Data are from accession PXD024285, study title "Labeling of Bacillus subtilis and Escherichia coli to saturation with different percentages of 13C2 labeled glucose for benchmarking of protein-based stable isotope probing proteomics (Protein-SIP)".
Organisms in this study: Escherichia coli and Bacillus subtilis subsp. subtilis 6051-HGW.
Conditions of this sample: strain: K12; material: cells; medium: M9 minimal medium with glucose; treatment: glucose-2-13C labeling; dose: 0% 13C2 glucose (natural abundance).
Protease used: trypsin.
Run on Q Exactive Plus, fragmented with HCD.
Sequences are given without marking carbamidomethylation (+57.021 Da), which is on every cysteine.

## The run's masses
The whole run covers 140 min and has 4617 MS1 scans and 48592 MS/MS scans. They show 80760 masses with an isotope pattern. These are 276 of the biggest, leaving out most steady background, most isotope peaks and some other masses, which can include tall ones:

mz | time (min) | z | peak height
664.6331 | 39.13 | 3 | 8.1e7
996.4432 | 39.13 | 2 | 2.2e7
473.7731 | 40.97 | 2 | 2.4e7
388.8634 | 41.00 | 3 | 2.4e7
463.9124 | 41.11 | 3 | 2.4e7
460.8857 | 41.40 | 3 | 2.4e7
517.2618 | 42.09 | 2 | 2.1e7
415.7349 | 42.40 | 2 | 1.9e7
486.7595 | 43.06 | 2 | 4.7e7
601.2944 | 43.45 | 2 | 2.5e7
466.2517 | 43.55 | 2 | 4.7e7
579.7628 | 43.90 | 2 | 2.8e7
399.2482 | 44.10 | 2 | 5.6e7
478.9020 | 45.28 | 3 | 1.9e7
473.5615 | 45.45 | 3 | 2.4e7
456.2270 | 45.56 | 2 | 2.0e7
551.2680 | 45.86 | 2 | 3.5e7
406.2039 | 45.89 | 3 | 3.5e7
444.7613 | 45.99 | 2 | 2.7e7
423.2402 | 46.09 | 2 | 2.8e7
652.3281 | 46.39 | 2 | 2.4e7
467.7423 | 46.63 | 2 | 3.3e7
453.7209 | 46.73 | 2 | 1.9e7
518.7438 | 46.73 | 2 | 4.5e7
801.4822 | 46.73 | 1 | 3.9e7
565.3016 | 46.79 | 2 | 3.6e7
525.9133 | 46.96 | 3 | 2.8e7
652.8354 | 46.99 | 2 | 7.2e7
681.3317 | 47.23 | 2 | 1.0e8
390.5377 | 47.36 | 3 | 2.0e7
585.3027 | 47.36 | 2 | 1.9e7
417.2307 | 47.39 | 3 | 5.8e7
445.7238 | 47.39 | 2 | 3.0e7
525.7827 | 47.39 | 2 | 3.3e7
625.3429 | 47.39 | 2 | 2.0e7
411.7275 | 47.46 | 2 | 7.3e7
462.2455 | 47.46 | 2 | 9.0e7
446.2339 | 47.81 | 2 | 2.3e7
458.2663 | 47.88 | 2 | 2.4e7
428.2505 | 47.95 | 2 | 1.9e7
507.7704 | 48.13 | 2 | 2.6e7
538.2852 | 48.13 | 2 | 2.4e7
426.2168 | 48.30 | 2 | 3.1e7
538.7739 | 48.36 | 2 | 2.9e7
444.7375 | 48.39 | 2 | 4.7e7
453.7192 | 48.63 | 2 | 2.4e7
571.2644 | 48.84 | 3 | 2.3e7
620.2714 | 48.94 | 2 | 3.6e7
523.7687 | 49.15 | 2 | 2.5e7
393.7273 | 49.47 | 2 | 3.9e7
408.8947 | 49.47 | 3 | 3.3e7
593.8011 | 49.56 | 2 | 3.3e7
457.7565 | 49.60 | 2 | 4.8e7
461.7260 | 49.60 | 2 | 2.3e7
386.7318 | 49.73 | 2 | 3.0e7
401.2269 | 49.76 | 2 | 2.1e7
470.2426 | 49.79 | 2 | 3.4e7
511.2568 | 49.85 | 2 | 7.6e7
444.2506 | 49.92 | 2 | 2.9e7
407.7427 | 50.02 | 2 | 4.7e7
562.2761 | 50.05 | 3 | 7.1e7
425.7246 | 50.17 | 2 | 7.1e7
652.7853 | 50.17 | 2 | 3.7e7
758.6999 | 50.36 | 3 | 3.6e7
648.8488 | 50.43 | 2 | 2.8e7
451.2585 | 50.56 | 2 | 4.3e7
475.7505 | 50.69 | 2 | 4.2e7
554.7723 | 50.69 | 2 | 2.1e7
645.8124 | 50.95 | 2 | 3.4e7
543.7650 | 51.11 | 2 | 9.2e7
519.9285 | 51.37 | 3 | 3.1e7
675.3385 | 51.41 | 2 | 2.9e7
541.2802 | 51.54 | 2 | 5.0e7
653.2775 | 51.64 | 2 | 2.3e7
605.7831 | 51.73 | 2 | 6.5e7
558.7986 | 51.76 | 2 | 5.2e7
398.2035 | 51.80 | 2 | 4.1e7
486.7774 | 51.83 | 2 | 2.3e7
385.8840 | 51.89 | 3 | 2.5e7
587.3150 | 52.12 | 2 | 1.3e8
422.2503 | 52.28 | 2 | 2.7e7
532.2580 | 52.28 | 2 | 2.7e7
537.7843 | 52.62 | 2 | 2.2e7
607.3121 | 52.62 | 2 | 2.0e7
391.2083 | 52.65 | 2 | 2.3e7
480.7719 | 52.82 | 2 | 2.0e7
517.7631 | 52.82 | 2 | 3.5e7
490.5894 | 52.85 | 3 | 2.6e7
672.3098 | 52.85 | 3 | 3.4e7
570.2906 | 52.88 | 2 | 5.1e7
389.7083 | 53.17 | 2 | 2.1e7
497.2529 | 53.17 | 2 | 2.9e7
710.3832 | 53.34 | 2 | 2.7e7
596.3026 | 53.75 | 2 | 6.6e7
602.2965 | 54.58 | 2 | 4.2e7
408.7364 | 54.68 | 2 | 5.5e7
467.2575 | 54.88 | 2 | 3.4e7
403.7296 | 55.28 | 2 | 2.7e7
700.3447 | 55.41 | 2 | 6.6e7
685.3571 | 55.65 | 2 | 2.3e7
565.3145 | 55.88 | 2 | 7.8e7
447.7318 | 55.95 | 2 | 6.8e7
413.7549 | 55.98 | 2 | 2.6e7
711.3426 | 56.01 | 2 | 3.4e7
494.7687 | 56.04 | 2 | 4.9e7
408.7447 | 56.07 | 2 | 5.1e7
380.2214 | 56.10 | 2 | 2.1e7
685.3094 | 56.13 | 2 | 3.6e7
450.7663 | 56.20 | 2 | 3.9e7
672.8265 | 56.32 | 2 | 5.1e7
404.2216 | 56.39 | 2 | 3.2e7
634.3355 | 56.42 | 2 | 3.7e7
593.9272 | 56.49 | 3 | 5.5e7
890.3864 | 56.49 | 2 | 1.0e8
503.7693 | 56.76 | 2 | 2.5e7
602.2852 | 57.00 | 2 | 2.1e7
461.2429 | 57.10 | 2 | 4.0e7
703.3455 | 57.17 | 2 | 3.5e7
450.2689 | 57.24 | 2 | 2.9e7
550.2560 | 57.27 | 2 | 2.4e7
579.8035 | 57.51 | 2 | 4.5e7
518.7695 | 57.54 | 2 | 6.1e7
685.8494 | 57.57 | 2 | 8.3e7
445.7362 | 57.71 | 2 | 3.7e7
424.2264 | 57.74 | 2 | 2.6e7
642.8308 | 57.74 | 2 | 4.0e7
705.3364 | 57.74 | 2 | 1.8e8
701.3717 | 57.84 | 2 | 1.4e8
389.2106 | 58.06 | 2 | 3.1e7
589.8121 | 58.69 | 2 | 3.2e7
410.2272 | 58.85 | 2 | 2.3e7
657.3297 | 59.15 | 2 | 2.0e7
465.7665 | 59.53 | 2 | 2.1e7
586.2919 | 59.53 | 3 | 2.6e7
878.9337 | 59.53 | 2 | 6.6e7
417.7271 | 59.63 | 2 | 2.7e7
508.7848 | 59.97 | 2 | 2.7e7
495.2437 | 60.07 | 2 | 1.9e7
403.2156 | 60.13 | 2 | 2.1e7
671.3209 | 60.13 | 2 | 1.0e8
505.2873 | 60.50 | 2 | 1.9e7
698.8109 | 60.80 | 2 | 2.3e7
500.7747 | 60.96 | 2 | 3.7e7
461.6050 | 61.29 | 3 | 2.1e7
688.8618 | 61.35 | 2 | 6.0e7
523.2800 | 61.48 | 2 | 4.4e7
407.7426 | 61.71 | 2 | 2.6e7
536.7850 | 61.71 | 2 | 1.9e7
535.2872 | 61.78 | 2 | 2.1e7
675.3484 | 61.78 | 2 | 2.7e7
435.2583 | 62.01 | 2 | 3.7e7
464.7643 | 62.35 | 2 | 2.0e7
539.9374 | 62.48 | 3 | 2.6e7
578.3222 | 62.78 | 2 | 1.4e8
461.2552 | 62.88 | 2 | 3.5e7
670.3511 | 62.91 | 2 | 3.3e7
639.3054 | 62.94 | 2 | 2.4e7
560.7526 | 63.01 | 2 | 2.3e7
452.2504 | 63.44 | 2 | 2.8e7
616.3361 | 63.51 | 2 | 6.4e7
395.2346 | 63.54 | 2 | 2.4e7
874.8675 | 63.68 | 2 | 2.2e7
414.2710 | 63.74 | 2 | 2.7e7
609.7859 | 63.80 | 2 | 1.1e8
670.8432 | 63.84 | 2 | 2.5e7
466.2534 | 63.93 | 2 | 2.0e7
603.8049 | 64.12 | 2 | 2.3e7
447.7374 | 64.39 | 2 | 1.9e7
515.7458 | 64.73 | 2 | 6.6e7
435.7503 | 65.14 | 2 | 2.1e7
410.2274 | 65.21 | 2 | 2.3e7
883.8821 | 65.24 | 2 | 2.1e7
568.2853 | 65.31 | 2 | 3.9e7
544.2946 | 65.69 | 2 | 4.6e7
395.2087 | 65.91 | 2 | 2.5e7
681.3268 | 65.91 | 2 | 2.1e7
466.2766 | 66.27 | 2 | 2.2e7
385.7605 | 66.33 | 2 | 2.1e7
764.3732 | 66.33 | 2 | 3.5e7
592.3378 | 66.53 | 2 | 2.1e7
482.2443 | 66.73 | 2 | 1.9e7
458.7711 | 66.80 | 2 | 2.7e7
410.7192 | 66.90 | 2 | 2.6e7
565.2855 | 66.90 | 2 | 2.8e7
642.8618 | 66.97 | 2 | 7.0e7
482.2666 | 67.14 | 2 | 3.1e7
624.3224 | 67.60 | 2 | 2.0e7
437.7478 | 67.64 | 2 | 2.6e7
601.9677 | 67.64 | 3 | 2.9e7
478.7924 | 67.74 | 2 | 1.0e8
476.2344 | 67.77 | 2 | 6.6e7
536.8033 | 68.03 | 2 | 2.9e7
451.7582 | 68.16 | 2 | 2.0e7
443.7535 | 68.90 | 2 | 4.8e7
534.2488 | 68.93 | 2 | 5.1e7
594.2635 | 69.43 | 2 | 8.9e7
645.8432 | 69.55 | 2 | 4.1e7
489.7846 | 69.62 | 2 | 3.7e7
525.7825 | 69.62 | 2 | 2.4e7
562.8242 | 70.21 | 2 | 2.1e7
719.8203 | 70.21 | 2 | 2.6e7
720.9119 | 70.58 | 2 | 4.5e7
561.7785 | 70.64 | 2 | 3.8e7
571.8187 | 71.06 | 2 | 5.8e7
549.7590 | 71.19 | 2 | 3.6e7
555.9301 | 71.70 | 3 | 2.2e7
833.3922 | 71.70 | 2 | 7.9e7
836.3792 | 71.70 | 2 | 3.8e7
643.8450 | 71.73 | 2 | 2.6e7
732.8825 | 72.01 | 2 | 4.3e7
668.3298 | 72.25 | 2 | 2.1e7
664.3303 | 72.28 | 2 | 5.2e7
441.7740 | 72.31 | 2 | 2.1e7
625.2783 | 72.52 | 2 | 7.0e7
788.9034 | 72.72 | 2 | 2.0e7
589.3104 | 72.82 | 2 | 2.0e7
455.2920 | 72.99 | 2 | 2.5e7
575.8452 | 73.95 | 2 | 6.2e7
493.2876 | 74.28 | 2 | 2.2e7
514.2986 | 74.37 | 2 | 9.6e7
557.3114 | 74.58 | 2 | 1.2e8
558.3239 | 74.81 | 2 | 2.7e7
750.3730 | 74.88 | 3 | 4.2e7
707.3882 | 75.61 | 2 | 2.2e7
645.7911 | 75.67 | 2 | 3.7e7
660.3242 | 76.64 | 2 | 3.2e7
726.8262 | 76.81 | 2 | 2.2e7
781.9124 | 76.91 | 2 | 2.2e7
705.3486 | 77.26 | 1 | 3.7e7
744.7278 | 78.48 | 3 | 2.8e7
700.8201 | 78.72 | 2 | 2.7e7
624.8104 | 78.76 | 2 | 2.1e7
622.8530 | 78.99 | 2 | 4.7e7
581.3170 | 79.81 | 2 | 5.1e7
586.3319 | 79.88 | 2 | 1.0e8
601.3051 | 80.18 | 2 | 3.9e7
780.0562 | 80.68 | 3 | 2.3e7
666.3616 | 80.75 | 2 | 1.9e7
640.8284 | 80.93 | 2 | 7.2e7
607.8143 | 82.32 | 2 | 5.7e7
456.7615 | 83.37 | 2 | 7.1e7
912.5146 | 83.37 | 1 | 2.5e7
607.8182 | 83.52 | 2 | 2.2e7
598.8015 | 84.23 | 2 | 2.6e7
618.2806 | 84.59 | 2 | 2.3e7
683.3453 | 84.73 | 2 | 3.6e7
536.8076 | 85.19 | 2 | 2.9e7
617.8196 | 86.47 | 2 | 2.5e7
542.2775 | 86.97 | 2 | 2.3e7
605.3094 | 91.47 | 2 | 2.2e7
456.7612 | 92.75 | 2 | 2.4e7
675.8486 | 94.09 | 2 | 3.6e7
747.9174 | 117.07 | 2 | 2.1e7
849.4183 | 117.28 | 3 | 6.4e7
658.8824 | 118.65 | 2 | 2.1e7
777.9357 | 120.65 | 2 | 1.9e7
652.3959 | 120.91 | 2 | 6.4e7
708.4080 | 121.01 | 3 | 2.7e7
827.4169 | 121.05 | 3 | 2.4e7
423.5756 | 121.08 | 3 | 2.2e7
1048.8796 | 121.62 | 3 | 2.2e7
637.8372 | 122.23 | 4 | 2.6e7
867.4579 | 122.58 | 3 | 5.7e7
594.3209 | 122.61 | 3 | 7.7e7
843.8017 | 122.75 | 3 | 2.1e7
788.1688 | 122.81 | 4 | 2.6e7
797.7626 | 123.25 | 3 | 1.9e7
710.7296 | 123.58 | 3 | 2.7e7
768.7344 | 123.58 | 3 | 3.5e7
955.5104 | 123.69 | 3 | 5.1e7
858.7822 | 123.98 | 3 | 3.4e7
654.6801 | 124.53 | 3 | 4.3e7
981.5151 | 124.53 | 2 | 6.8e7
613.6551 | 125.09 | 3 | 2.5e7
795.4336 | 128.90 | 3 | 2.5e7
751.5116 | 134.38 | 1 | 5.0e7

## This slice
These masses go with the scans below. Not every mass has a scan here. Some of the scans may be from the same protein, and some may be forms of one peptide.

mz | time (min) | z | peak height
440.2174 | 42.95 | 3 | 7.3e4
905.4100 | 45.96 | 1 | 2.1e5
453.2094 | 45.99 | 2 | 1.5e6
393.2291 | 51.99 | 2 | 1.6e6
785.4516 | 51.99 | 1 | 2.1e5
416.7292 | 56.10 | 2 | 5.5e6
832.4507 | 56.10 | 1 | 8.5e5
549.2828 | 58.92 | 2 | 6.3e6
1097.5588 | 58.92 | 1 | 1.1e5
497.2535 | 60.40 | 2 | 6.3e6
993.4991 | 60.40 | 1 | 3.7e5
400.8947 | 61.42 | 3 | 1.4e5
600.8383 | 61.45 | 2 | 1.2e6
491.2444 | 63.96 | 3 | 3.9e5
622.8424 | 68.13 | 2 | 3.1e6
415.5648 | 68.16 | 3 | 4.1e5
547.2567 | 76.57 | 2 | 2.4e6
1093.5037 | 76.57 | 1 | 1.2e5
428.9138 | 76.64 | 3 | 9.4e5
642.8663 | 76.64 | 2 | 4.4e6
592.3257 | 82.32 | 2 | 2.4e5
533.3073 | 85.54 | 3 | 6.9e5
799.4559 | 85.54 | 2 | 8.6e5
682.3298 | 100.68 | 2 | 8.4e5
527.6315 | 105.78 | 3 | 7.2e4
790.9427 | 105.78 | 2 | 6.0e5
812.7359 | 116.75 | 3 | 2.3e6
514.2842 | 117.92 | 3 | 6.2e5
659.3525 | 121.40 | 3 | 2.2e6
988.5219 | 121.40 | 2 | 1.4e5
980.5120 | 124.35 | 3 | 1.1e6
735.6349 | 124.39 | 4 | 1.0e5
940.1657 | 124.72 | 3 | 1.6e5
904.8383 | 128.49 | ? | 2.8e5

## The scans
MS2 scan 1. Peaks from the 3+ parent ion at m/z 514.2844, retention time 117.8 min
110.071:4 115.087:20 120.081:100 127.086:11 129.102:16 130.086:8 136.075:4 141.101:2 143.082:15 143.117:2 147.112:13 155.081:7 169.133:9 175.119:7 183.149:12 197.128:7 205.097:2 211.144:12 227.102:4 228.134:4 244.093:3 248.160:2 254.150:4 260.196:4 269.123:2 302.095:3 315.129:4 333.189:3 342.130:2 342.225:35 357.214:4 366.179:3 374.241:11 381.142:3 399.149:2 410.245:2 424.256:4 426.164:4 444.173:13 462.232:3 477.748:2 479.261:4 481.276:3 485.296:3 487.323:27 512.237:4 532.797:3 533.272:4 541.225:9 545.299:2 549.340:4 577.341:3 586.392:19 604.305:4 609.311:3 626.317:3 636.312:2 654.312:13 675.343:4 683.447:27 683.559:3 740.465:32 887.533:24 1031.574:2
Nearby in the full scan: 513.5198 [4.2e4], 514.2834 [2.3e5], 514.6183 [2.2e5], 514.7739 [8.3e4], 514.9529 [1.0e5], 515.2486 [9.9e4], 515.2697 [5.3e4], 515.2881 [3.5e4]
Sequence: AAGDEPLFGPVLNIK
Probability correct: 99%
Annotated peaks: 120.08 = imm. F; 342.23 = y(6) 2+; 740.47 = y(7); 487.32 = y(4); 683.45 = y(6); 887.53 = y(8); 115.09 = a(2); 586.39 = y(5); 129.10 = y(1)-H2O; 143.08 = b(2); 654.31 = b(7); 147.11 = y(1); 444.17 = b(5); 211.14 = internal-PL; 183.15 = internal-PL-CO; 374.24 = y(3); 127.09 = internal-GP-CO; 541.23 = b(6); 169.13 = internal-PV-CO; 130.09 = y(1)-NH3; 155.08 = internal-GP; 197.13 = internal-PV; 315.13 = b(4); 549.34 = y(10) 2+; 227.10 = internal-EP; 228.13 = internal-LN; 260.20 = y(2); 254.15 = internal-GPV; 426.16 = b(5)-H2O; 424.26 = internal-PVLN; 357.21 = y(3)-NH3; 626.32 = a(7); 244.09 = internal-AGD; 205.10 = internal-FG; 399.15 = internal-GDEP; 342.13 = internal-DEP

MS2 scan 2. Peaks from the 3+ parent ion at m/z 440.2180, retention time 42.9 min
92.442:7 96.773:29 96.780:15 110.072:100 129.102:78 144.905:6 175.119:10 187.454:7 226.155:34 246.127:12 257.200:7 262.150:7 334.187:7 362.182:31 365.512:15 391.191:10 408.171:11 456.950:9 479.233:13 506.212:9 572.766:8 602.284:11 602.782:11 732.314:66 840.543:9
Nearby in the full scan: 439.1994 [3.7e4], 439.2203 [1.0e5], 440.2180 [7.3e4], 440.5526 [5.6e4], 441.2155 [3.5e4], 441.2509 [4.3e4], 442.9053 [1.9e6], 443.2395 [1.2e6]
Sequence: [Gln->pyro-Glu]-QLHPKPEDESR
Probability correct: 99%
Annotated peaks: 110.07 = imm. H; 732.31 = y(6); 226.16 = internal-PK; 362.18 = b(3); 365.51 = y(9) 3+; 479.23 = y(8) 2+; 175.12 = y(1); 391.19 = y(3); 506.21 = y(4); 572.77 = b(10) 2+; 334.19 = a(3); 262.15 = y(2)

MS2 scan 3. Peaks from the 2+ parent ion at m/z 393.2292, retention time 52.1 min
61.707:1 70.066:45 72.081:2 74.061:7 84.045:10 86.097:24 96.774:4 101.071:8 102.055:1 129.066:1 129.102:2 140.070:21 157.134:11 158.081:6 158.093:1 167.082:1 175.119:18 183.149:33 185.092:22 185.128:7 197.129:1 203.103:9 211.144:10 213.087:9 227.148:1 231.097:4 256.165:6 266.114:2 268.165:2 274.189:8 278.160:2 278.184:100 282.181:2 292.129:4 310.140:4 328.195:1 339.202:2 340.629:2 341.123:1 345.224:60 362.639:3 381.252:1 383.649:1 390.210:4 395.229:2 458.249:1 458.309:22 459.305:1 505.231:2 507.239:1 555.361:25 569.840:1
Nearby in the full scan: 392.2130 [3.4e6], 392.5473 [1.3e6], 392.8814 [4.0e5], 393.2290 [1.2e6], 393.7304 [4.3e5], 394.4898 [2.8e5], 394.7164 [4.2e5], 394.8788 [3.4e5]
Sequence: ETPIAVR
Probability correct: 99%
Annotated peaks: 278.18 = y(5) 2+; 345.22 = y(3); 70.07 = imm. P; 183.15 = internal-PI-CO; 555.36 = y(5); 86.10 = imm. L/I; 458.31 = y(4); 175.12 = y(1); 157.13 = internal-IA-CO; 211.14 = internal-PI; 84.05 = imm. E-H2O; 203.10 = a(2); 213.09 = b(2)-H2O; 274.19 = y(2); 185.13 = internal-IA; 74.06 = imm. T; 231.10 = b(2); 310.14 = b(3)-H2O; 72.08 = imm. V; 282.18 = internal-PIA; 102.06 = a(1); 328.20 = y(3)-NH3; 381.25 = internal-PIAV; 158.09 = y(1)-NH3

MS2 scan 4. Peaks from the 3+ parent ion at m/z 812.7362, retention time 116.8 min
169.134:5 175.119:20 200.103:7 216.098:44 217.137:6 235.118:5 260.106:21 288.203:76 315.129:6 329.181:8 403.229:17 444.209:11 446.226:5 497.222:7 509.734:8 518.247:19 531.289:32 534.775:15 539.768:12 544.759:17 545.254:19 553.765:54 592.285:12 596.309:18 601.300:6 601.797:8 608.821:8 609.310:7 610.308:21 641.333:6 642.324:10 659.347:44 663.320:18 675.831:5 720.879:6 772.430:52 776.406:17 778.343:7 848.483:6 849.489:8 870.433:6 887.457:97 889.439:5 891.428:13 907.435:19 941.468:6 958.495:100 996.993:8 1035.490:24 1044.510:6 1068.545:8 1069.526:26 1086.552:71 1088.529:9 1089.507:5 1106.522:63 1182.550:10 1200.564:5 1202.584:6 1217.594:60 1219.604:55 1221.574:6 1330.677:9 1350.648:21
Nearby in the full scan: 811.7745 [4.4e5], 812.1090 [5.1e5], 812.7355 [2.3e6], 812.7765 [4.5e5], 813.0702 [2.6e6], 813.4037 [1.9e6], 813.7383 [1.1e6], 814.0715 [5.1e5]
Sequence: TNIDPHGTAQALMQADLQQDLR
Probability correct: 99%
Annotated peaks: 958.50 = y(8); 887.46 = y(7); 288.20 = y(2); 1086.55 = y(9); 1106.52 = b(11); 1217.59 = y(10); 1219.60 = b(12); 553.77 = b(11) 2+; 772.43 = y(6); 216.10 = b(2); 659.35 = y(5); 531.29 = y(4); 1069.53 = y(9)-NH3; 1035.49 = b(10); 260.11 = internal-MQ; 610.31 = b(12) 2+; 1350.65 = b(13); 175.12 = y(1); 545.25 = b(11)-NH3 2+; 518.25 = b(10) 2+; 907.44 = b(9); 403.23 = y(3); 544.76 = b(11)-H2O 2+; 534.78 = y(9)-H2O 2+; 592.29 = internal-PHGTAQ; 444.21 = b(4); 642.32 = y(5)-NH3; 1330.68 = y(11); 1068.55 = y(9)-H2O; 996.99 = y(18) 2+; 509.73 = b(10)-NH3 2+; 601.80 = b(12)-NH3 2+; 329.18 = b(3); 200.10 = internal-AQ; 941.47 = y(8)-NH3; 315.13 = internal-QAD; 870.43 = y(7)-NH3; 601.30 = b(12)-H2O 2+; 1202.58 = b(12)-NH3; 641.33 = y(5)-H2O; 675.83 = b(13) 2+; 235.12 = internal-PH; 1200.56 = y(10)-NH3; 889.44 = b(17) 2+

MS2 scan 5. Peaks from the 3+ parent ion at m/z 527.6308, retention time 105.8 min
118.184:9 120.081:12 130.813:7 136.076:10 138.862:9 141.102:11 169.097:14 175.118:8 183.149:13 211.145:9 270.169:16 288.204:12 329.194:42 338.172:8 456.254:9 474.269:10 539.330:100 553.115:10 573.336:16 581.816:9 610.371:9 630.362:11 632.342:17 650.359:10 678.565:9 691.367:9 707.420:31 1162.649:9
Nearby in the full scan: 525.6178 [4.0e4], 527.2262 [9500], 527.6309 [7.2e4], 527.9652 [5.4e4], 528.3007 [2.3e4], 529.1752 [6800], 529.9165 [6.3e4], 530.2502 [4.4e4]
Sequence: [Gln->pyro-Glu]-QLPPPASLSPAPLPGR
Probability correct: 90%
Annotated peaks: 539.33 = y(5); 329.19 = y(3); 707.42 = y(7); 270.17 = y(5) 2+; 169.10 = internal-PA; 183.15 = internal-LP-CO; 630.36 = y(13) 2+; 141.10 = internal-PA-CO; 211.15 = internal-LP; 1162.65 = y(12); 610.37 = y(6); 175.12 = y(1)

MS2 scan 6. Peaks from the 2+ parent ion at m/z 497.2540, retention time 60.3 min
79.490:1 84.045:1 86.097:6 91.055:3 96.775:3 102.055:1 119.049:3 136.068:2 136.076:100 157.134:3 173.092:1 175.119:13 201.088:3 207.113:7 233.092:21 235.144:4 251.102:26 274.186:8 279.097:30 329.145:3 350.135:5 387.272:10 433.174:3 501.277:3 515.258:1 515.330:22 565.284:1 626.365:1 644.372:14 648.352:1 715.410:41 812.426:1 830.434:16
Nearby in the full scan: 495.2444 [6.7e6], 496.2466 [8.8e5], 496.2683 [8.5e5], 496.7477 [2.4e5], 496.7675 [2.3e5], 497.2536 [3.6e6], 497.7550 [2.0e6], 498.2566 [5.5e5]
Sequence: YDAEQIVR
Probability correct: 99%
Annotated peaks: 136.08 = imm. Y; 715.41 = y(6); 279.10 = b(2); 251.10 = a(2); 515.33 = y(4); 830.43 = y(7); 644.37 = y(5); 175.12 = y(1); 387.27 = y(3); 274.19 = y(2); 86.10 = imm. L/I; 350.14 = b(3); 201.09 = internal-AE; 329.15 = internal-AEQ; 173.09 = internal-AE-CO; 84.05 = imm. E-H2O; 812.43 = y(7)-H2O; 626.37 = y(5)-H2O; 102.06 = imm. E

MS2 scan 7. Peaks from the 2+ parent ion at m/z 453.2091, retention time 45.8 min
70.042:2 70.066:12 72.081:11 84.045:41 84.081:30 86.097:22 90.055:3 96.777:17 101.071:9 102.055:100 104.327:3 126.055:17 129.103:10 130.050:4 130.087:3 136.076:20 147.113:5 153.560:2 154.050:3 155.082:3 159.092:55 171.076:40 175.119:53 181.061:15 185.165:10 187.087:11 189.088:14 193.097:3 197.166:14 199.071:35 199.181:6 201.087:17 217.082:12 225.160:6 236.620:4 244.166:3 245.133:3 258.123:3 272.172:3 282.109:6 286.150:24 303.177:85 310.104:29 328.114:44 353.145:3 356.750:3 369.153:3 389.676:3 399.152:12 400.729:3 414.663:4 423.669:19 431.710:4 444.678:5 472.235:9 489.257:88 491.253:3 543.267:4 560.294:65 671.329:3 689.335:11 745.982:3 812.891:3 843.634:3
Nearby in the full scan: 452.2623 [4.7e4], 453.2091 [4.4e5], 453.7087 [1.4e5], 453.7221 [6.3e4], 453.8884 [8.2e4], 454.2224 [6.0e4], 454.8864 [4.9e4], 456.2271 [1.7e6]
Sequence: ESEAWQR
Probability correct: 99%
Annotated peaks: 102.06 = a(1); 489.26 = y(3); 303.18 = y(2); 560.29 = y(4); 159.09 = imm. W; 175.12 = y(1); 328.11 = b(3)-H2O; 84.05 = imm. E-H2O; 199.07 = b(2)-H2O; 286.15 = y(2)-NH3; 201.09 = internal-EA; 189.09 = a(2); 217.08 = b(2); 399.15 = b(4)-H2O; 689.34 = y(5); 472.24 = y(3)-NH3; 101.07 = imm. Q; 543.27 = y(4)-NH3; 671.33 = y(5)-H2O; 258.12 = internal-AW

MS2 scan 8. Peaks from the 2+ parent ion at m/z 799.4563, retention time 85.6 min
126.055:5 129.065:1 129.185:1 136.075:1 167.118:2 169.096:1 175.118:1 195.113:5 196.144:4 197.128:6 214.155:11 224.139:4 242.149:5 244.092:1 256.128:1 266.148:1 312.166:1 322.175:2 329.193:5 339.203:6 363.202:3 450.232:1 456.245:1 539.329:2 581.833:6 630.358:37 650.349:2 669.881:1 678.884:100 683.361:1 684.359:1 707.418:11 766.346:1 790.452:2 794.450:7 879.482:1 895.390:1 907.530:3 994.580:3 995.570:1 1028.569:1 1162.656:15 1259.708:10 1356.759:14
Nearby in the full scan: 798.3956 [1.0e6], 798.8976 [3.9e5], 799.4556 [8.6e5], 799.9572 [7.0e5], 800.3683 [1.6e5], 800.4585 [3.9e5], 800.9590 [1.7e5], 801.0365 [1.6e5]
Against scan 5, this peptide measures about 17.03 Da heavier. Shared peaks include that scan's y(1), y(3), y(5), y(7), y(12) and y(13) 2+.
Sequence: QLPPPASLSPAPLPGR
Probability correct: 99%
Annotated peaks: 678.88 = y(14) 2+; 630.36 = y(13) 2+; 1162.66 = y(12); 1356.76 = y(14); 214.16 = a(2); 707.42 = y(7); 1259.71 = y(13); 794.45 = y(8); 581.83 = y(12) 2+; 339.20 = b(3); 329.19 = y(3); 242.15 = b(2); 195.11 = internal-PP; 224.14 = b(2)-H2O; 363.20 = internal-PPPA; 907.53 = y(9); 539.33 = y(5); 790.45 = precursor-H2O 2+; 167.12 = internal-PP-CO; 322.18 = b(3)-NH3; 669.88 = y(14)-H2O 2+; 312.17 = y(3)-NH3; 456.25 = internal-PASLS; 266.15 = internal-PPA; 450.23 = internal-PPPAS; 175.12 = y(1); 169.10 = internal-PA; 256.13 = internal-PAS

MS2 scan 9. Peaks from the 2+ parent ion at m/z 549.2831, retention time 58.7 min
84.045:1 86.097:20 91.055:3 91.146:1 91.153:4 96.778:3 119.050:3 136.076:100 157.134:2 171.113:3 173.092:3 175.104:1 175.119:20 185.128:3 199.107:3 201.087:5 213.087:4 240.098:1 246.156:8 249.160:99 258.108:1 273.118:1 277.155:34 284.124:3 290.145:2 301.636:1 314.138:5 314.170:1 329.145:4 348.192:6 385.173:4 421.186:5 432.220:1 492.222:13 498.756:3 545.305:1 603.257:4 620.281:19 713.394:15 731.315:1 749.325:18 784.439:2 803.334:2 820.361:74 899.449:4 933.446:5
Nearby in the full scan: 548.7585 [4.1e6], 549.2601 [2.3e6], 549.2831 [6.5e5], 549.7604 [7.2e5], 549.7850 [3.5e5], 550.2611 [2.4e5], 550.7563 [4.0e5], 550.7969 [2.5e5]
Sequence: TPDAPALADAR
Probability correct: 99%
Annotated peaks: 86.10 = imm. L/I; 175.12 = y(1); 713.39 = y(7); 246.16 = y(2); 348.19 = y(7)-H2O 2+; 314.14 = b(3); 899.45 = y(9); 385.17 = b(4); 171.11 = a(2); 498.76 = y(10) 2+; 199.11 = b(2); 784.44 = y(8); 545.31 = y(5); 432.22 = y(4)
Further peaks fit a co-eluting peptide: YLAEQAMDR [z=2] - 277.16 = b(2); 290.15 = y(2); 421.19 = y(3); 492.22 = y(4); 620.28 = y(5); 749.33 = y(6); 820.36 = y(7); 933.45 = y(8)

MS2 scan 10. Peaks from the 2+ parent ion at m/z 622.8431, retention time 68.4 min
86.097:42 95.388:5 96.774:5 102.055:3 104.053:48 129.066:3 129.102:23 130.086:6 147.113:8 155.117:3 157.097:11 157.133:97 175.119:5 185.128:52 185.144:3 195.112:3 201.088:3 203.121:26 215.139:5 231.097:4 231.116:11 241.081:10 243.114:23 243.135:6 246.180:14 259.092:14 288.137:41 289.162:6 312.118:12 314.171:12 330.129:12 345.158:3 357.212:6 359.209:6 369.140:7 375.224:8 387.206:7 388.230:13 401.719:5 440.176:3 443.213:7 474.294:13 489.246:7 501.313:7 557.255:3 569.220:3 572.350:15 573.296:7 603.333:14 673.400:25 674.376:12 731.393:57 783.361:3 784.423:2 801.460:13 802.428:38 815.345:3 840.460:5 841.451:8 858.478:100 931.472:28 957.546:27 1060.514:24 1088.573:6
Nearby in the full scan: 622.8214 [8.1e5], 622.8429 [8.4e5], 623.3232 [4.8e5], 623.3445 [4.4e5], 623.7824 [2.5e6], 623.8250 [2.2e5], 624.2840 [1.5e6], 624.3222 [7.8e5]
Sequence: GVMVGQTAIVNR
Probability correct: 99%
Annotated peaks: 858.48 = y(8); 104.05 = imm. M; 86.10 = imm. L/I; 288.14 = b(3); 957.55 = y(9); 203.12 = internal-VM-CO; 673.40 = y(6); 129.10 = a(2); 572.35 = y(5); 388.23 = y(3); 801.46 = y(7); 231.12 = internal-VM; 157.10 = b(2); 841.45 = y(8)-NH3; 501.31 = y(4); 387.21 = b(4); 359.21 = a(4); 289.16 = y(2); 840.46 = y(8)-H2O; 175.12 = y(1); 784.42 = y(7)-NH3
Further peaks fit a co-eluting peptide: ALEEAGAEVEVK [z=2] - 147.11 = y(1); 185.13 = b(2); 246.18 = y(2); 314.17 = b(3); 375.22 = y(3); 443.21 = b(4); 474.29 = y(4); 603.33 = y(5); 674.38 = y(6); 731.39 = y(7); 802.43 = y(8); 931.47 = y(9); 1060.51 = y(10)

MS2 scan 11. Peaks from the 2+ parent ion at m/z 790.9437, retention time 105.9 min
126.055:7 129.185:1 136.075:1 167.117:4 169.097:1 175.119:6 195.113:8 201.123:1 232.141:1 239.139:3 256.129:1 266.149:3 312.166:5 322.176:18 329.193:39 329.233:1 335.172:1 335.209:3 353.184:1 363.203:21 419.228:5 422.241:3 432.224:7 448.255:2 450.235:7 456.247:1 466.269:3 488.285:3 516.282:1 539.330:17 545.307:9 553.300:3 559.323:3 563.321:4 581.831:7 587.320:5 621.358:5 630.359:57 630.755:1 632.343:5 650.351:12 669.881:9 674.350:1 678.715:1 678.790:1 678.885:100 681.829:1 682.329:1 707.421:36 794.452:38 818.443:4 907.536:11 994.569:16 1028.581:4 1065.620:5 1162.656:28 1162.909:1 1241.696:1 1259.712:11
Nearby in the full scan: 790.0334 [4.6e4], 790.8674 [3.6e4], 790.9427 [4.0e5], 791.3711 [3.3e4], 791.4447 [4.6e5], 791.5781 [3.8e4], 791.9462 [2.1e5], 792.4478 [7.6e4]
Same neutral mass as scan 5, at another charge and at about the same time. Recurring here: that scan's y(1), y(3), y(5), y(7), y(12) and y(13) 2+.
Sequence: [Gln->pyro-Glu]-QLPPPASLSPAPLPGR
Probability correct: 99%
Annotated peaks: 678.89 = y(14) 2+; 630.36 = y(13) 2+; 329.19 = y(3); 794.45 = y(8); 707.42 = y(7); 1162.66 = y(12); 363.20 = internal-PPPA; 322.18 = b(3); 539.33 = y(5); 994.57 = y(10); 1259.71 = y(13); 907.54 = y(9); 669.88 = y(14)-H2O 2+; 195.11 = internal-PP; 581.83 = y(12) 2+; 450.24 = internal-PPPAS; 175.12 = y(1); 312.17 = y(3)-NH3; 621.36 = y(13)-H2O 2+; 419.23 = b(4); 587.32 = b(6); 167.12 = internal-PP-CO; 563.32 = internal-PPPASL; 553.30 = internal-PPASLS; 466.27 = internal-PPASL; 266.15 = internal-PPA; 488.29 = a(5); 559.32 = a(6); 353.18 = internal-PPAS; 1241.70 = y(13)-H2O; 516.28 = b(5); 256.13 = internal-PAS; 674.35 = b(7); 201.12 = internal-SL; 232.14 = y(2); 456.25 = internal-PASLS; 169.10 = internal-PA

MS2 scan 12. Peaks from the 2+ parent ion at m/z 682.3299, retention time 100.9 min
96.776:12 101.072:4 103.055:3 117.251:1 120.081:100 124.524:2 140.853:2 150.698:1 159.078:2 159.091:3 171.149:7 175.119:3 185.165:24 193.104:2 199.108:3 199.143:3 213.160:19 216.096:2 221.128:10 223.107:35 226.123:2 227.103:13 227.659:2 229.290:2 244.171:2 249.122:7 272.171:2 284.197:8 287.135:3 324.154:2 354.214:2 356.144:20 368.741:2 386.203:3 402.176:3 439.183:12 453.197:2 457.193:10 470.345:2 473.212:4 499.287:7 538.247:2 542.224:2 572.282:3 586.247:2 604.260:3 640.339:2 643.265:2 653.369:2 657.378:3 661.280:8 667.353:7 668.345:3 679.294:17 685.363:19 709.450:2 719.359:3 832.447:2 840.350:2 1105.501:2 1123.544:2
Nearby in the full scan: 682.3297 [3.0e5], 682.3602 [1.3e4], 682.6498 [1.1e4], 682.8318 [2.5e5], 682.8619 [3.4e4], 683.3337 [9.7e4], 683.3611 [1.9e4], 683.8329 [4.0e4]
Sequence: VIASQWPEETFG
Probability correct: 99%
Annotated peaks: 120.08 = imm. F; 223.11 = y(2); 185.17 = a(2); 356.14 = internal-PEE; 685.36 = b(6); 213.16 = b(2); 679.29 = y(6); 227.10 = internal-PE; 221.13 = internal-TF-CO; 457.19 = internal-PEET; 284.20 = b(3); 661.28 = y(6)-H2O; 667.35 = b(6)-H2O; 499.29 = b(5); 249.12 = internal-TF; 473.21 = internal-ASQW; 101.07 = imm. Q; 668.35 = b(6)-NH3; 199.11 = internal-PE-CO; 604.26 = internal-PEETF; 402.18 = internal-SQW; 287.14 = internal-ASQ; 159.09 = imm. W; 1123.54 = b(10)-H2O; 542.22 = internal-WPEE; 159.08 = internal-AS; 216.10 = internal-SQ; 453.20 = y(4); 324.15 = y(3)

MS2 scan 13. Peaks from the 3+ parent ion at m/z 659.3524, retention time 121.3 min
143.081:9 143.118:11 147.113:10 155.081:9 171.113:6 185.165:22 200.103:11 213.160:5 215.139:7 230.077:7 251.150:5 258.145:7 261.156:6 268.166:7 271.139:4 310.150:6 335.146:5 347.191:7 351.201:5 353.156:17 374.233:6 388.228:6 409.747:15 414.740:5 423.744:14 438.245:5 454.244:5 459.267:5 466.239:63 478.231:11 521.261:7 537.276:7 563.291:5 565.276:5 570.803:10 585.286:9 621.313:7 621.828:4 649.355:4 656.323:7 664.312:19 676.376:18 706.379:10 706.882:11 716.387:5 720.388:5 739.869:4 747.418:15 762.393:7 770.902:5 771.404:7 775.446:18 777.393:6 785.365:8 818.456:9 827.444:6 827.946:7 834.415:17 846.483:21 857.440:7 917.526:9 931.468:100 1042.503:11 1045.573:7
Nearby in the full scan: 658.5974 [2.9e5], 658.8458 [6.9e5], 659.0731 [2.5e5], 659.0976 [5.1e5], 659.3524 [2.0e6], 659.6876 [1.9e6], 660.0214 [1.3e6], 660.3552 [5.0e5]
Sequence: SQHLPLVAAQPGIWMAEK
Probability correct: 99%
Annotated peaks: 931.47 = y(8); 466.24 = b(4); 185.17 = internal-LV-CO; 846.48 = b(8); 664.31 = y(5); 775.45 = b(7); 676.38 = b(6); 353.16 = b(3); 834.42 = y(7); 423.74 = b(8) 2+; 200.10 = internal-AQ; 143.12 = internal-VA-CO; 478.23 = y(4); 1042.50 = y(9)-NH3; 147.11 = y(1); 917.53 = b(9); 585.29 = internal-PGIWM; 155.08 = internal-PG; 143.08 = internal-AA; 347.19 = y(3); 268.17 = internal-PGI; 258.15 = y(2)-H2O; 656.32 = internal-PGIWMA; 1045.57 = b(10); 521.26 = y(9)-H2O 2+; 171.11 = internal-VA; 388.23 = b(7) 2+; 777.39 = y(6); 414.74 = b(8)-H2O 2+; 251.15 = internal-HL; 454.24 = internal-PGIW; 213.16 = internal-LV; 335.15 = b(3)-H2O; 459.27 = b(9) 2+; 438.25 = a(4); 563.29 = b(5); 271.14 = internal-AAQ

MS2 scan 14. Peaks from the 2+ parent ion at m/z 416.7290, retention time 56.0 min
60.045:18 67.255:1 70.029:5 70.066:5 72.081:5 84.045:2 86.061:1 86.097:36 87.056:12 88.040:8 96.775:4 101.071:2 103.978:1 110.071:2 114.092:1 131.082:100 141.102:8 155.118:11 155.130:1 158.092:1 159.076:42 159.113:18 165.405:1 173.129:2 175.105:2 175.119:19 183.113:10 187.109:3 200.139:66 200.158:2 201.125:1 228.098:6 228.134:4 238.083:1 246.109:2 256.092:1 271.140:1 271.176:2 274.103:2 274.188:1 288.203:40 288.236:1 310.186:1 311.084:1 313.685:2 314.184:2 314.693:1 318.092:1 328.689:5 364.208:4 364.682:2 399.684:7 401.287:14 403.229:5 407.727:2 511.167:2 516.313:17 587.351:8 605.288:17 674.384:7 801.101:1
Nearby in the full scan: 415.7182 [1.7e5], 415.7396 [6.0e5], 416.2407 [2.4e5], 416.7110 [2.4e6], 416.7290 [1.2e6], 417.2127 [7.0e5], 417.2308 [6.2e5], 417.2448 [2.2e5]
Sequence: SASADILR
Probability correct: 99%
Annotated peaks: 131.08 = a(2); 159.08 = b(2); 288.20 = y(2); 86.10 = imm. L/I; 175.12 = y(1); 60.05 = a(1); 516.31 = y(4); 401.29 = y(3); 88.04 = imm. D; 587.35 = y(5); 674.38 = y(6); 228.10 = b(3)-H2O; 328.69 = y(6)-H2O 2+; 364.21 = y(7)-H2O 2+; 246.11 = b(3); 271.18 = y(2)-NH3; 274.10 = internal-SAD; 407.73 = precursor-H2O 2+; 158.09 = y(1)-NH3; 256.09 = internal-SAD-H2O

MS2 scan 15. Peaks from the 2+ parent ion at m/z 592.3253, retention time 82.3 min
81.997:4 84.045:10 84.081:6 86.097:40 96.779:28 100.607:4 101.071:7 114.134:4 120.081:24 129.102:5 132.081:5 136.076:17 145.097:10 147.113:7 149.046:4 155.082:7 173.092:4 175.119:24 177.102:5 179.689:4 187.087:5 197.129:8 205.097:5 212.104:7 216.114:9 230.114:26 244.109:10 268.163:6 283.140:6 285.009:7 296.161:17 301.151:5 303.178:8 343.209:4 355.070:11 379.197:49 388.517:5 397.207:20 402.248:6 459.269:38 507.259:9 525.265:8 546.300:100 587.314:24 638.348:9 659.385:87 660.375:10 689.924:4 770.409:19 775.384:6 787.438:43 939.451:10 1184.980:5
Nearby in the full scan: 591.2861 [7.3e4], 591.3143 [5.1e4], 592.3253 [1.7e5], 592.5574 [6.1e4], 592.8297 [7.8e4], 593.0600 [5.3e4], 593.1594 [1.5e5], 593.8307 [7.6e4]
Sequence: [Gln->pyro-Glu]-QLATQLSGVQR
Probability correct: 99%
Annotated peaks: 546.30 = y(5); 659.39 = y(6); 379.20 = b(4)-H2O; 787.44 = y(7); 86.10 = imm. L/I; 459.27 = y(4); 230.11 = internal-TQ; 175.12 = y(1); 397.21 = b(4); 770.41 = y(7)-NH3; 296.16 = b(3); 145.10 = internal-AT-CO; 84.05 = a(1); 507.26 = b(5)-H2O; 638.35 = b(6); 525.27 = b(5); 197.13 = a(2); 303.18 = y(2); 101.07 = imm. Q; 155.08 = internal-AT-H2O; 212.10 = internal-TQ-H2O; 402.25 = y(3); 268.16 = a(3); 283.14 = internal-ATQ-H2O; 301.15 = internal-ATQ; 173.09 = internal-AT

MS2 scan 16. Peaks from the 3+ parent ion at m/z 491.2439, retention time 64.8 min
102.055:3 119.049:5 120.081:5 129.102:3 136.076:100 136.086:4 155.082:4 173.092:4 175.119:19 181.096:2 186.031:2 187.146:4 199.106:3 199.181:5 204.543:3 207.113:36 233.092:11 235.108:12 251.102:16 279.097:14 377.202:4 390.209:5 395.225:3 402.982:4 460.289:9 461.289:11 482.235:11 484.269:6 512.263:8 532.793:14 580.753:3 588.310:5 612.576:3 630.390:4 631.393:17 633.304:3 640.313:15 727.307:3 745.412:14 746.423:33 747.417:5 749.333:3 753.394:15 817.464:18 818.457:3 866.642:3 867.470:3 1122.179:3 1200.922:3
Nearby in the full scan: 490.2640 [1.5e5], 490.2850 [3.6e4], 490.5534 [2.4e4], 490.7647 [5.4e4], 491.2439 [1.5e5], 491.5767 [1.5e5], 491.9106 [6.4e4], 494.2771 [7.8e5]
Sequence: YDEPTLIQHAER
Probability correct: 99%
Annotated peaks: 136.08 = imm. Y; 175.12 = y(1); 251.10 = a(2); 640.31 = y(5); 753.39 = y(6); 279.10 = b(2); 532.79 = y(9) 2+; 512.26 = y(4); 484.27 = y(8) 2+; 588.31 = y(10)-H2O 2+; 377.20 = y(6) 2+; 199.11 = internal-PT; 102.06 = imm. E; 181.10 = internal-PT-H2O

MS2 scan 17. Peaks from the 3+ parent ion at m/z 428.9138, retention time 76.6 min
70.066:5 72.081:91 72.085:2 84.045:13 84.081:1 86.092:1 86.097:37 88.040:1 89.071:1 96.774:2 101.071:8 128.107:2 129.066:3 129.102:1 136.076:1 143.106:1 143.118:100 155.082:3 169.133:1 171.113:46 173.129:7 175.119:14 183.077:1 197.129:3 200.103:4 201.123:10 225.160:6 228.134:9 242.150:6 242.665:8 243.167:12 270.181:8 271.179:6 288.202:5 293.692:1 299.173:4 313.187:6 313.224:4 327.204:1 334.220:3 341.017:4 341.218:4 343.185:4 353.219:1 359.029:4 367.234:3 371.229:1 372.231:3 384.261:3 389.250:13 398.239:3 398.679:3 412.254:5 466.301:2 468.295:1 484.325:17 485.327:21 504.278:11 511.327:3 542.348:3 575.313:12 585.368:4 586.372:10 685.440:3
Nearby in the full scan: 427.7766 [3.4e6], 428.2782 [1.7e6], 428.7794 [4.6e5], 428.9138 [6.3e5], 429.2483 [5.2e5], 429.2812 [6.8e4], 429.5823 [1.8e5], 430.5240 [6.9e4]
Sequence: AVVAGLAQADTLR
Probability correct: 99%
Annotated peaks: 143.12 = a(2); 72.08 = imm. V; 171.11 = b(2); 86.10 = imm. L/I; 175.12 = y(1); 84.05 = imm. Q-NH3; 389.25 = y(3); 575.31 = y(5); 504.28 = y(4); 228.13 = internal-VAG; 101.07 = imm. Q; 270.18 = b(3); 271.18 = y(2)-NH3; 242.15 = internal-AGL; 313.19 = internal-LAQ; 288.20 = y(2); 313.22 = a(4); 200.10 = internal-AQ; 343.19 = y(6)-H2O 2+; 341.22 = b(4); 511.33 = b(6); 398.24 = b(5); 129.07 = internal-AG; 88.04 = imm. D; 327.20 = internal-VVAG

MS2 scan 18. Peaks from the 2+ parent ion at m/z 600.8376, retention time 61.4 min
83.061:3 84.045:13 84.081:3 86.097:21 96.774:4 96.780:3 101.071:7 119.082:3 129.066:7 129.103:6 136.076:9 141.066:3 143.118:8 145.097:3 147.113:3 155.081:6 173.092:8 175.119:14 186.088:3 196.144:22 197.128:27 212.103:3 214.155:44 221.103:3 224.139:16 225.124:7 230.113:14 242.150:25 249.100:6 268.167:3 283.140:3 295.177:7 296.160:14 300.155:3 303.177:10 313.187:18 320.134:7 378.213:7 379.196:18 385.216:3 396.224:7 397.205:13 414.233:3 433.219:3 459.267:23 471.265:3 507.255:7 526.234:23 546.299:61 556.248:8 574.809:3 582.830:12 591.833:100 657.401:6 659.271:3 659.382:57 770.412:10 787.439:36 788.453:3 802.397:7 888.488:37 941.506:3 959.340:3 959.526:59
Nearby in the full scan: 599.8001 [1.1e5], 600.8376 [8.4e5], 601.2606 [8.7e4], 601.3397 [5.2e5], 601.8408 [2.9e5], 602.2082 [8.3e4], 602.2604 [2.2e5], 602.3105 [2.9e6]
Relative to scan 15, the neutral mass is about 17.02 Da heavier. Recurring here: scan 15's y(1), y(2), y(4), y(5), y(6) and y(7). Shifted by that mass: that scan's b(3) to 313.19, b(4) to 414.23.
Sequence: QLATQLSGVQR
Probability correct: 99%
Annotated peaks: 591.83 = precursor-H2O 2+; 546.30 = y(5); 959.53 = y(9); 659.38 = y(6); 214.16 = a(2); 888.49 = y(8); 787.44 = y(7); 242.15 = b(2); 459.27 = y(4); 86.10 = imm. L/I; 313.19 = b(3); 224.14 = b(2)-H2O; 230.11 = internal-TQ; 175.12 = y(1); 296.16 = b(3)-NH3; 84.05 = imm. Q-NH3; 397.21 = b(4)-NH3; 770.41 = y(7)-NH3; 303.18 = y(2); 173.09 = internal-AT; 101.07 = a(1); 295.18 = b(3)-H2O; 225.12 = b(2)-NH3; 396.22 = b(4)-H2O; 155.08 = internal-AT-H2O; 212.10 = internal-TQ-H2O; 385.22 = y(3)-NH3; 414.23 = b(4); 145.10 = internal-AT-CO; 941.51 = y(9)-H2O; 471.27 = y(9)-H2O 2+

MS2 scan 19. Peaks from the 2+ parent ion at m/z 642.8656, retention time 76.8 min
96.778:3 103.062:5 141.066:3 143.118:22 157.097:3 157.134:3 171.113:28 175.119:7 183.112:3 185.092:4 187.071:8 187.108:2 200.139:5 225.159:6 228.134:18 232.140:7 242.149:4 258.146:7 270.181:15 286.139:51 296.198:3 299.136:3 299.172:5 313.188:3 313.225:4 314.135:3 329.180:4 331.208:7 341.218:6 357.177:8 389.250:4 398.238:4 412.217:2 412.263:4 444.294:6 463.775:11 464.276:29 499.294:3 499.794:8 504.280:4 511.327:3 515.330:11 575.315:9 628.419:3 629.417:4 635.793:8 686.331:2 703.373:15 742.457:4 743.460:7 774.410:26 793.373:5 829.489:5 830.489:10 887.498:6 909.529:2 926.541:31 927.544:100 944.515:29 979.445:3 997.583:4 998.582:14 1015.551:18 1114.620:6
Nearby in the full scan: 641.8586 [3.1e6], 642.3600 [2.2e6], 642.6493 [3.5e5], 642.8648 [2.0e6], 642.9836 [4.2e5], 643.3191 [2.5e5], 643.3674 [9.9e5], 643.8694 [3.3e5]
Same neutral mass as scan 17, in a different charge state and at about the same time. The peaks in common include that scan's b(3), b(4), b(5), b(6), y(1), y(3), y(4) and y(5).
Sequence: AVVAGLAQADTLR
Probability correct: 99%
Annotated peaks: 944.52 = y(9); 171.11 = b(2); 774.41 = y(7); 143.12 = a(2); 228.13 = internal-VAG; 1015.55 = y(10); 270.18 = b(3); 703.37 = y(6); 575.32 = y(5); 175.12 = y(1); 887.50 = y(8); 1114.62 = y(11); 341.22 = b(4); 313.23 = a(4); 389.25 = y(3); 242.15 = internal-AGL; 398.24 = b(5); 504.28 = y(4); 313.19 = internal-LAQ; 511.33 = b(6)

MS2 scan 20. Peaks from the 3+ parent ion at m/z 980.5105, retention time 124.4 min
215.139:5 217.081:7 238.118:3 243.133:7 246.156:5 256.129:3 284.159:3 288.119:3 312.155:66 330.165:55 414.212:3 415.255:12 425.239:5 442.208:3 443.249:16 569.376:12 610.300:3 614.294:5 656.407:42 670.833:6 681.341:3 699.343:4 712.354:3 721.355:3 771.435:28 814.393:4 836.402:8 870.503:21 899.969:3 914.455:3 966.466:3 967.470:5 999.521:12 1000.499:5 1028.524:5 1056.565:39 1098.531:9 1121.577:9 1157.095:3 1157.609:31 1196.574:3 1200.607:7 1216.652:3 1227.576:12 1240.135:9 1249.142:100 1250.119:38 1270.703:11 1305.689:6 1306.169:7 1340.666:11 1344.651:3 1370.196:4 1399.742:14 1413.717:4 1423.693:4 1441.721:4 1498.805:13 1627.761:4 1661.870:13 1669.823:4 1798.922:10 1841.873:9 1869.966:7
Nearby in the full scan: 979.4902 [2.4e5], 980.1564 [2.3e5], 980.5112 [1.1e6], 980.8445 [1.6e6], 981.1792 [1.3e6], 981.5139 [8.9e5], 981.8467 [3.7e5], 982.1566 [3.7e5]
Sequence: LSELPSAWSVAHYVELTGEVDSPLLAR
Probability correct: 99%
Annotated peaks: 1249.14 = y(23) 2+; 312.16 = b(3)-H2O; 330.17 = b(3); 656.41 = y(6); 1056.57 = y(10); 1157.61 = y(11); 771.44 = y(7); 870.50 = y(8); 443.25 = b(4); 1399.74 = y(13); 1498.81 = y(14); 1661.87 = y(15); 569.38 = y(5); 415.26 = a(4); 1270.70 = y(12); 1798.92 = y(16); 1121.58 = y(20) 2+; 1240.14 = y(23)-H2O 2+; 217.08 = internal-SE; 1869.97 = y(17); 1200.61 = y(22) 2+; 243.13 = internal-EL; 1305.69 = y(24) 2+; 425.24 = b(4)-H2O; 215.14 = internal-LT; 246.16 = y(2); 1441.72 = b(13); 1370.20 = y(25) 2+; 1669.82 = b(15); 1423.69 = b(13)-H2O; 1413.72 = y(26) 2+; 712.35 = b(13)-H2O 2+; 256.13 = internal-PSA; 1157.10 = y(21) 2+; 899.97 = y(16) 2+; 442.21 = internal-PSAW; 288.12 = internal-TGE; 238.12 = internal-PSA-H2O; 721.36 = b(13) 2+

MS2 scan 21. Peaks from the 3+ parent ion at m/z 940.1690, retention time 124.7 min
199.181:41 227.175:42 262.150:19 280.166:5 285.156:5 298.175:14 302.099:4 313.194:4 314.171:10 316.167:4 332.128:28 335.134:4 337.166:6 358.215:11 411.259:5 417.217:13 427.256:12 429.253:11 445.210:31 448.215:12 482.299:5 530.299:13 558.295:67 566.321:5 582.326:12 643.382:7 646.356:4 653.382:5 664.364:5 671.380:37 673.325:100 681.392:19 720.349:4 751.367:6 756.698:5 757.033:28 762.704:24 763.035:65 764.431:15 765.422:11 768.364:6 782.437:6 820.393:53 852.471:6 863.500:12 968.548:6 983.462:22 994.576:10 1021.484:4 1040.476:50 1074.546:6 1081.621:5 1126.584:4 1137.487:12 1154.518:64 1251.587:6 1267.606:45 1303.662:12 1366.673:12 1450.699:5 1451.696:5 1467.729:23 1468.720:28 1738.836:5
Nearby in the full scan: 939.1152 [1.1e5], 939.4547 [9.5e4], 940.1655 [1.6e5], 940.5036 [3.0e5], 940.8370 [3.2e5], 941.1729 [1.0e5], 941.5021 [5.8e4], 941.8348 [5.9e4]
Sequence: IIMAEIPSLLGNVTVINGYFPQGESR
Probability correct: 99%
Annotated peaks: 673.33 = y(6); 558.30 = b(5); 1154.52 = y(10); 820.39 = y(7); 1040.48 = y(9); 1267.61 = y(11); 227.18 = b(2); 199.18 = a(2); 671.38 = b(6); 445.21 = internal-IMAE; 1468.72 = y(13) iso1; 332.13 = internal-MAE; 1467.73 = y(13); 983.46 = y(8); 262.15 = y(2); 298.18 = internal-IPS; 530.30 = a(5); 1366.67 = y(12); 448.22 = y(4); 582.33 = internal-PSLLGN; 1137.49 = y(10)-NH3; 429.25 = b(4); 358.22 = b(3); 314.17 = internal-AEI; 643.38 = a(6); 337.17 = y(6) 2+; 1074.55 = y(20) 2+; 968.55 = b(9); 1451.70 = y(13)-NH3 iso1; 280.17 = internal-IPS-H2O; 1081.62 = b(10); 1450.70 = y(13)-NH3; 285.16 = internal-LGN; 411.26 = internal-IPSL; 335.13 = internal-NGY; 316.17 = internal-IMA

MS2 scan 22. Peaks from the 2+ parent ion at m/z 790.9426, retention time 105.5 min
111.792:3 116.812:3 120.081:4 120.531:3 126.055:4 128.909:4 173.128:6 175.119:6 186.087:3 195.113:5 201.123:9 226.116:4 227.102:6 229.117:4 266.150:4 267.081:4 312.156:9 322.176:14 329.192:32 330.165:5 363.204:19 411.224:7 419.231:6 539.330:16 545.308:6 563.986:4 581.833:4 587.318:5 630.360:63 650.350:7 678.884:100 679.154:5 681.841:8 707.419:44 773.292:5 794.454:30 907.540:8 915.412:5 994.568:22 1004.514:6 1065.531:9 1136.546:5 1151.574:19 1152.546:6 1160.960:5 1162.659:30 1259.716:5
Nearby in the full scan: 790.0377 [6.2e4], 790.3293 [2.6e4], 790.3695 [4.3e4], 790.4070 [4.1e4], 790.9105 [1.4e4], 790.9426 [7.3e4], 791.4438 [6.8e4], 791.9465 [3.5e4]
Same neutral mass as scan 5, at another charge and at about the same time. Shared peaks include scan 5's y(1), y(3), y(5), y(7), y(12) and y(13) 2+.
Sequence: [Gln->pyro-Glu]-QLPPPASLSPAPLPGR
Probability correct: 99%
Annotated peaks: 678.88 = y(14) 2+; 630.36 = y(13) 2+; 707.42 = y(7); 329.19 = y(3); 1162.66 = y(12); 794.45 = y(8); 994.57 = y(10); 363.20 = internal-PPPA; 539.33 = y(5); 322.18 = b(3); 201.12 = internal-SL; 907.54 = y(9); 175.12 = y(1); 173.13 = internal-SL-CO; 419.23 = b(4); 1259.72 = y(13); 195.11 = internal-PP; 587.32 = b(6); 266.15 = internal-PPA; 581.83 = y(12) 2+

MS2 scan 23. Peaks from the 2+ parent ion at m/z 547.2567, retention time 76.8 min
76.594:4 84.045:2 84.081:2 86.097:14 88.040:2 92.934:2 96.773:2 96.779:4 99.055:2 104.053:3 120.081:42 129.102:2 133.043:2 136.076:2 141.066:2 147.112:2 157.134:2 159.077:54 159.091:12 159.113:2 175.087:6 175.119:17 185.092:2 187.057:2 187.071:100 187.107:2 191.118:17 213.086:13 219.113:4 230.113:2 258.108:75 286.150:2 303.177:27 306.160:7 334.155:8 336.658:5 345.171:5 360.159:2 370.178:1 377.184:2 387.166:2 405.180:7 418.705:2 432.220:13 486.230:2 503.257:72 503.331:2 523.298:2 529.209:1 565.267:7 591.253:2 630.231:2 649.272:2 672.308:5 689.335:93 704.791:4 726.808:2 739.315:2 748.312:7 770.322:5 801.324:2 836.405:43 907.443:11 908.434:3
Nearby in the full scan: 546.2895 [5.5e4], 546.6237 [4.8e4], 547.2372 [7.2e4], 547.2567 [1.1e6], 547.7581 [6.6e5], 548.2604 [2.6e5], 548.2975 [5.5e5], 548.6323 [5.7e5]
Sequence: DAAFWAEQR
Probability correct: 99%
Annotated peaks: 187.07 = b(2); 689.34 = y(5); 258.11 = b(3); 503.26 = y(4); 159.08 = a(2); 836.41 = y(6); 120.08 = imm. F; 303.18 = y(2); 175.12 = y(1); 191.12 = internal-AF-CO; 432.22 = y(3); 159.09 = imm. W; 907.44 = y(7); 334.16 = internal-FW; 306.16 = internal-FW-CO; 405.18 = b(4); 336.66 = y(5)-NH3 2+; 345.17 = y(5) 2+; 672.31 = y(5)-NH3; 219.11 = internal-AF; 84.05 = imm. E-H2O; 377.18 = a(4); 486.23 = y(4)-NH3; 418.71 = y(6) 2+; 591.25 = b(5); 286.15 = y(2)-NH3; 387.17 = b(4)-H2O; 230.11 = a(3); 88.04 = a(1)

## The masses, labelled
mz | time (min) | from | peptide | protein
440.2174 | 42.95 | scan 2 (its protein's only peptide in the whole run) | [Gln->pyro-Glu]-QLHPKPEDESR | yrfF (rests on one peptide)
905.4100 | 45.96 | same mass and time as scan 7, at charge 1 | ESEAWQR | entF
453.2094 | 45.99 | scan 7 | ESEAWQR | entF
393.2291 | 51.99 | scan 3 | ETPIAVR | xthA
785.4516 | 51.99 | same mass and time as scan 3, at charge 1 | ETPIAVR | xthA
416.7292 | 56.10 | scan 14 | SASADILR | entF
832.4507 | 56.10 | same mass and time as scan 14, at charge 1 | SASADILR | entF
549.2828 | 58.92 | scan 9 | TPDAPALADAR | entF
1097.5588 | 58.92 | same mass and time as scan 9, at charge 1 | TPDAPALADAR | entF
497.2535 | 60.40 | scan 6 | YDAEQIVR | entF
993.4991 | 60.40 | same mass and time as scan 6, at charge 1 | YDAEQIVR | entF
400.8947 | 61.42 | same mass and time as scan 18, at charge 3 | QLATQLSGVQR | entF
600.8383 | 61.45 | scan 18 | QLATQLSGVQR | entF
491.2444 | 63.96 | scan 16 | YDEPTLIQHAER | entF
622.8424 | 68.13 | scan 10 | GVMVGQTAIVNR | entF
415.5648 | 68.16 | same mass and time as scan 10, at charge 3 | GVMVGQTAIVNR | entF
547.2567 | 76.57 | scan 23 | DAAFWAEQR | entF
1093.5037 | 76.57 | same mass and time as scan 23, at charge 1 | DAAFWAEQR | entF
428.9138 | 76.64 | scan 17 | AVVAGLAQADTLR | entF
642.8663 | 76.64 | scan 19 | AVVAGLAQADTLR | entF
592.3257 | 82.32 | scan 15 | [Gln->pyro-Glu]-QLATQLSGVQR | entF
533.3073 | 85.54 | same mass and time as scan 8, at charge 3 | QLPPPASLSPAPLPGR | entF
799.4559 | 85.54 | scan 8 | QLPPPASLSPAPLPGR | entF
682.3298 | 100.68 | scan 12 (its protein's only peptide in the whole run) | VIASQWPEETFG | Phage repressor protein CI (Q8X7M5) (rests on one peptide)
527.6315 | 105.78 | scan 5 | [Gln->pyro-Glu]-QLPPPASLSPAPLPGR | entF
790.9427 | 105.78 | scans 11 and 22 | [Gln->pyro-Glu]-QLPPPASLSPAPLPGR | entF
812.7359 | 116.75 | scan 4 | TNIDPHGTAQALMQADLQQDLR | entF
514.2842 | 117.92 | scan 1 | AAGDEPLFGPVLNIK | entF
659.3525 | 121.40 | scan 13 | SQHLPLVAAQPGIWMAEK | entF
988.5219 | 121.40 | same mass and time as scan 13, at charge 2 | SQHLPLVAAQPGIWMAEK | entF
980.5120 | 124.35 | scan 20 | LSELPSAWSVAHYVELTGEVDSPLLAR | entF
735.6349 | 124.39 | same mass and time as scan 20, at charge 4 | LSELPSAWSVAHYVELTGEVDSPLLAR | entF
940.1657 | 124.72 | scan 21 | IIMAEIPSLLGNVTVINGYFPQGESR | xthA
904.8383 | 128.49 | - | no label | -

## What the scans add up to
- Scans 1, 4, 5, 6, 7, 8, 9, 10, 11, 13, 14, 15, 16, 17, 18, 19, 20, 22 and 23: 14 peptides of Enterobactin synthase component F (entF, P11454). These scans cover residues 2-59, 89-110, 186-201, 203-226, 238-248, 326-333, 338-352, 401-412, 468-478 and 612-623 of its 1293 residues.
- Scans 3 and 21: 2 peptides of Exodeoxyribonuclease III (xthA, P09030). These scans cover residues 71-77 and 91-116 of its 268 residues.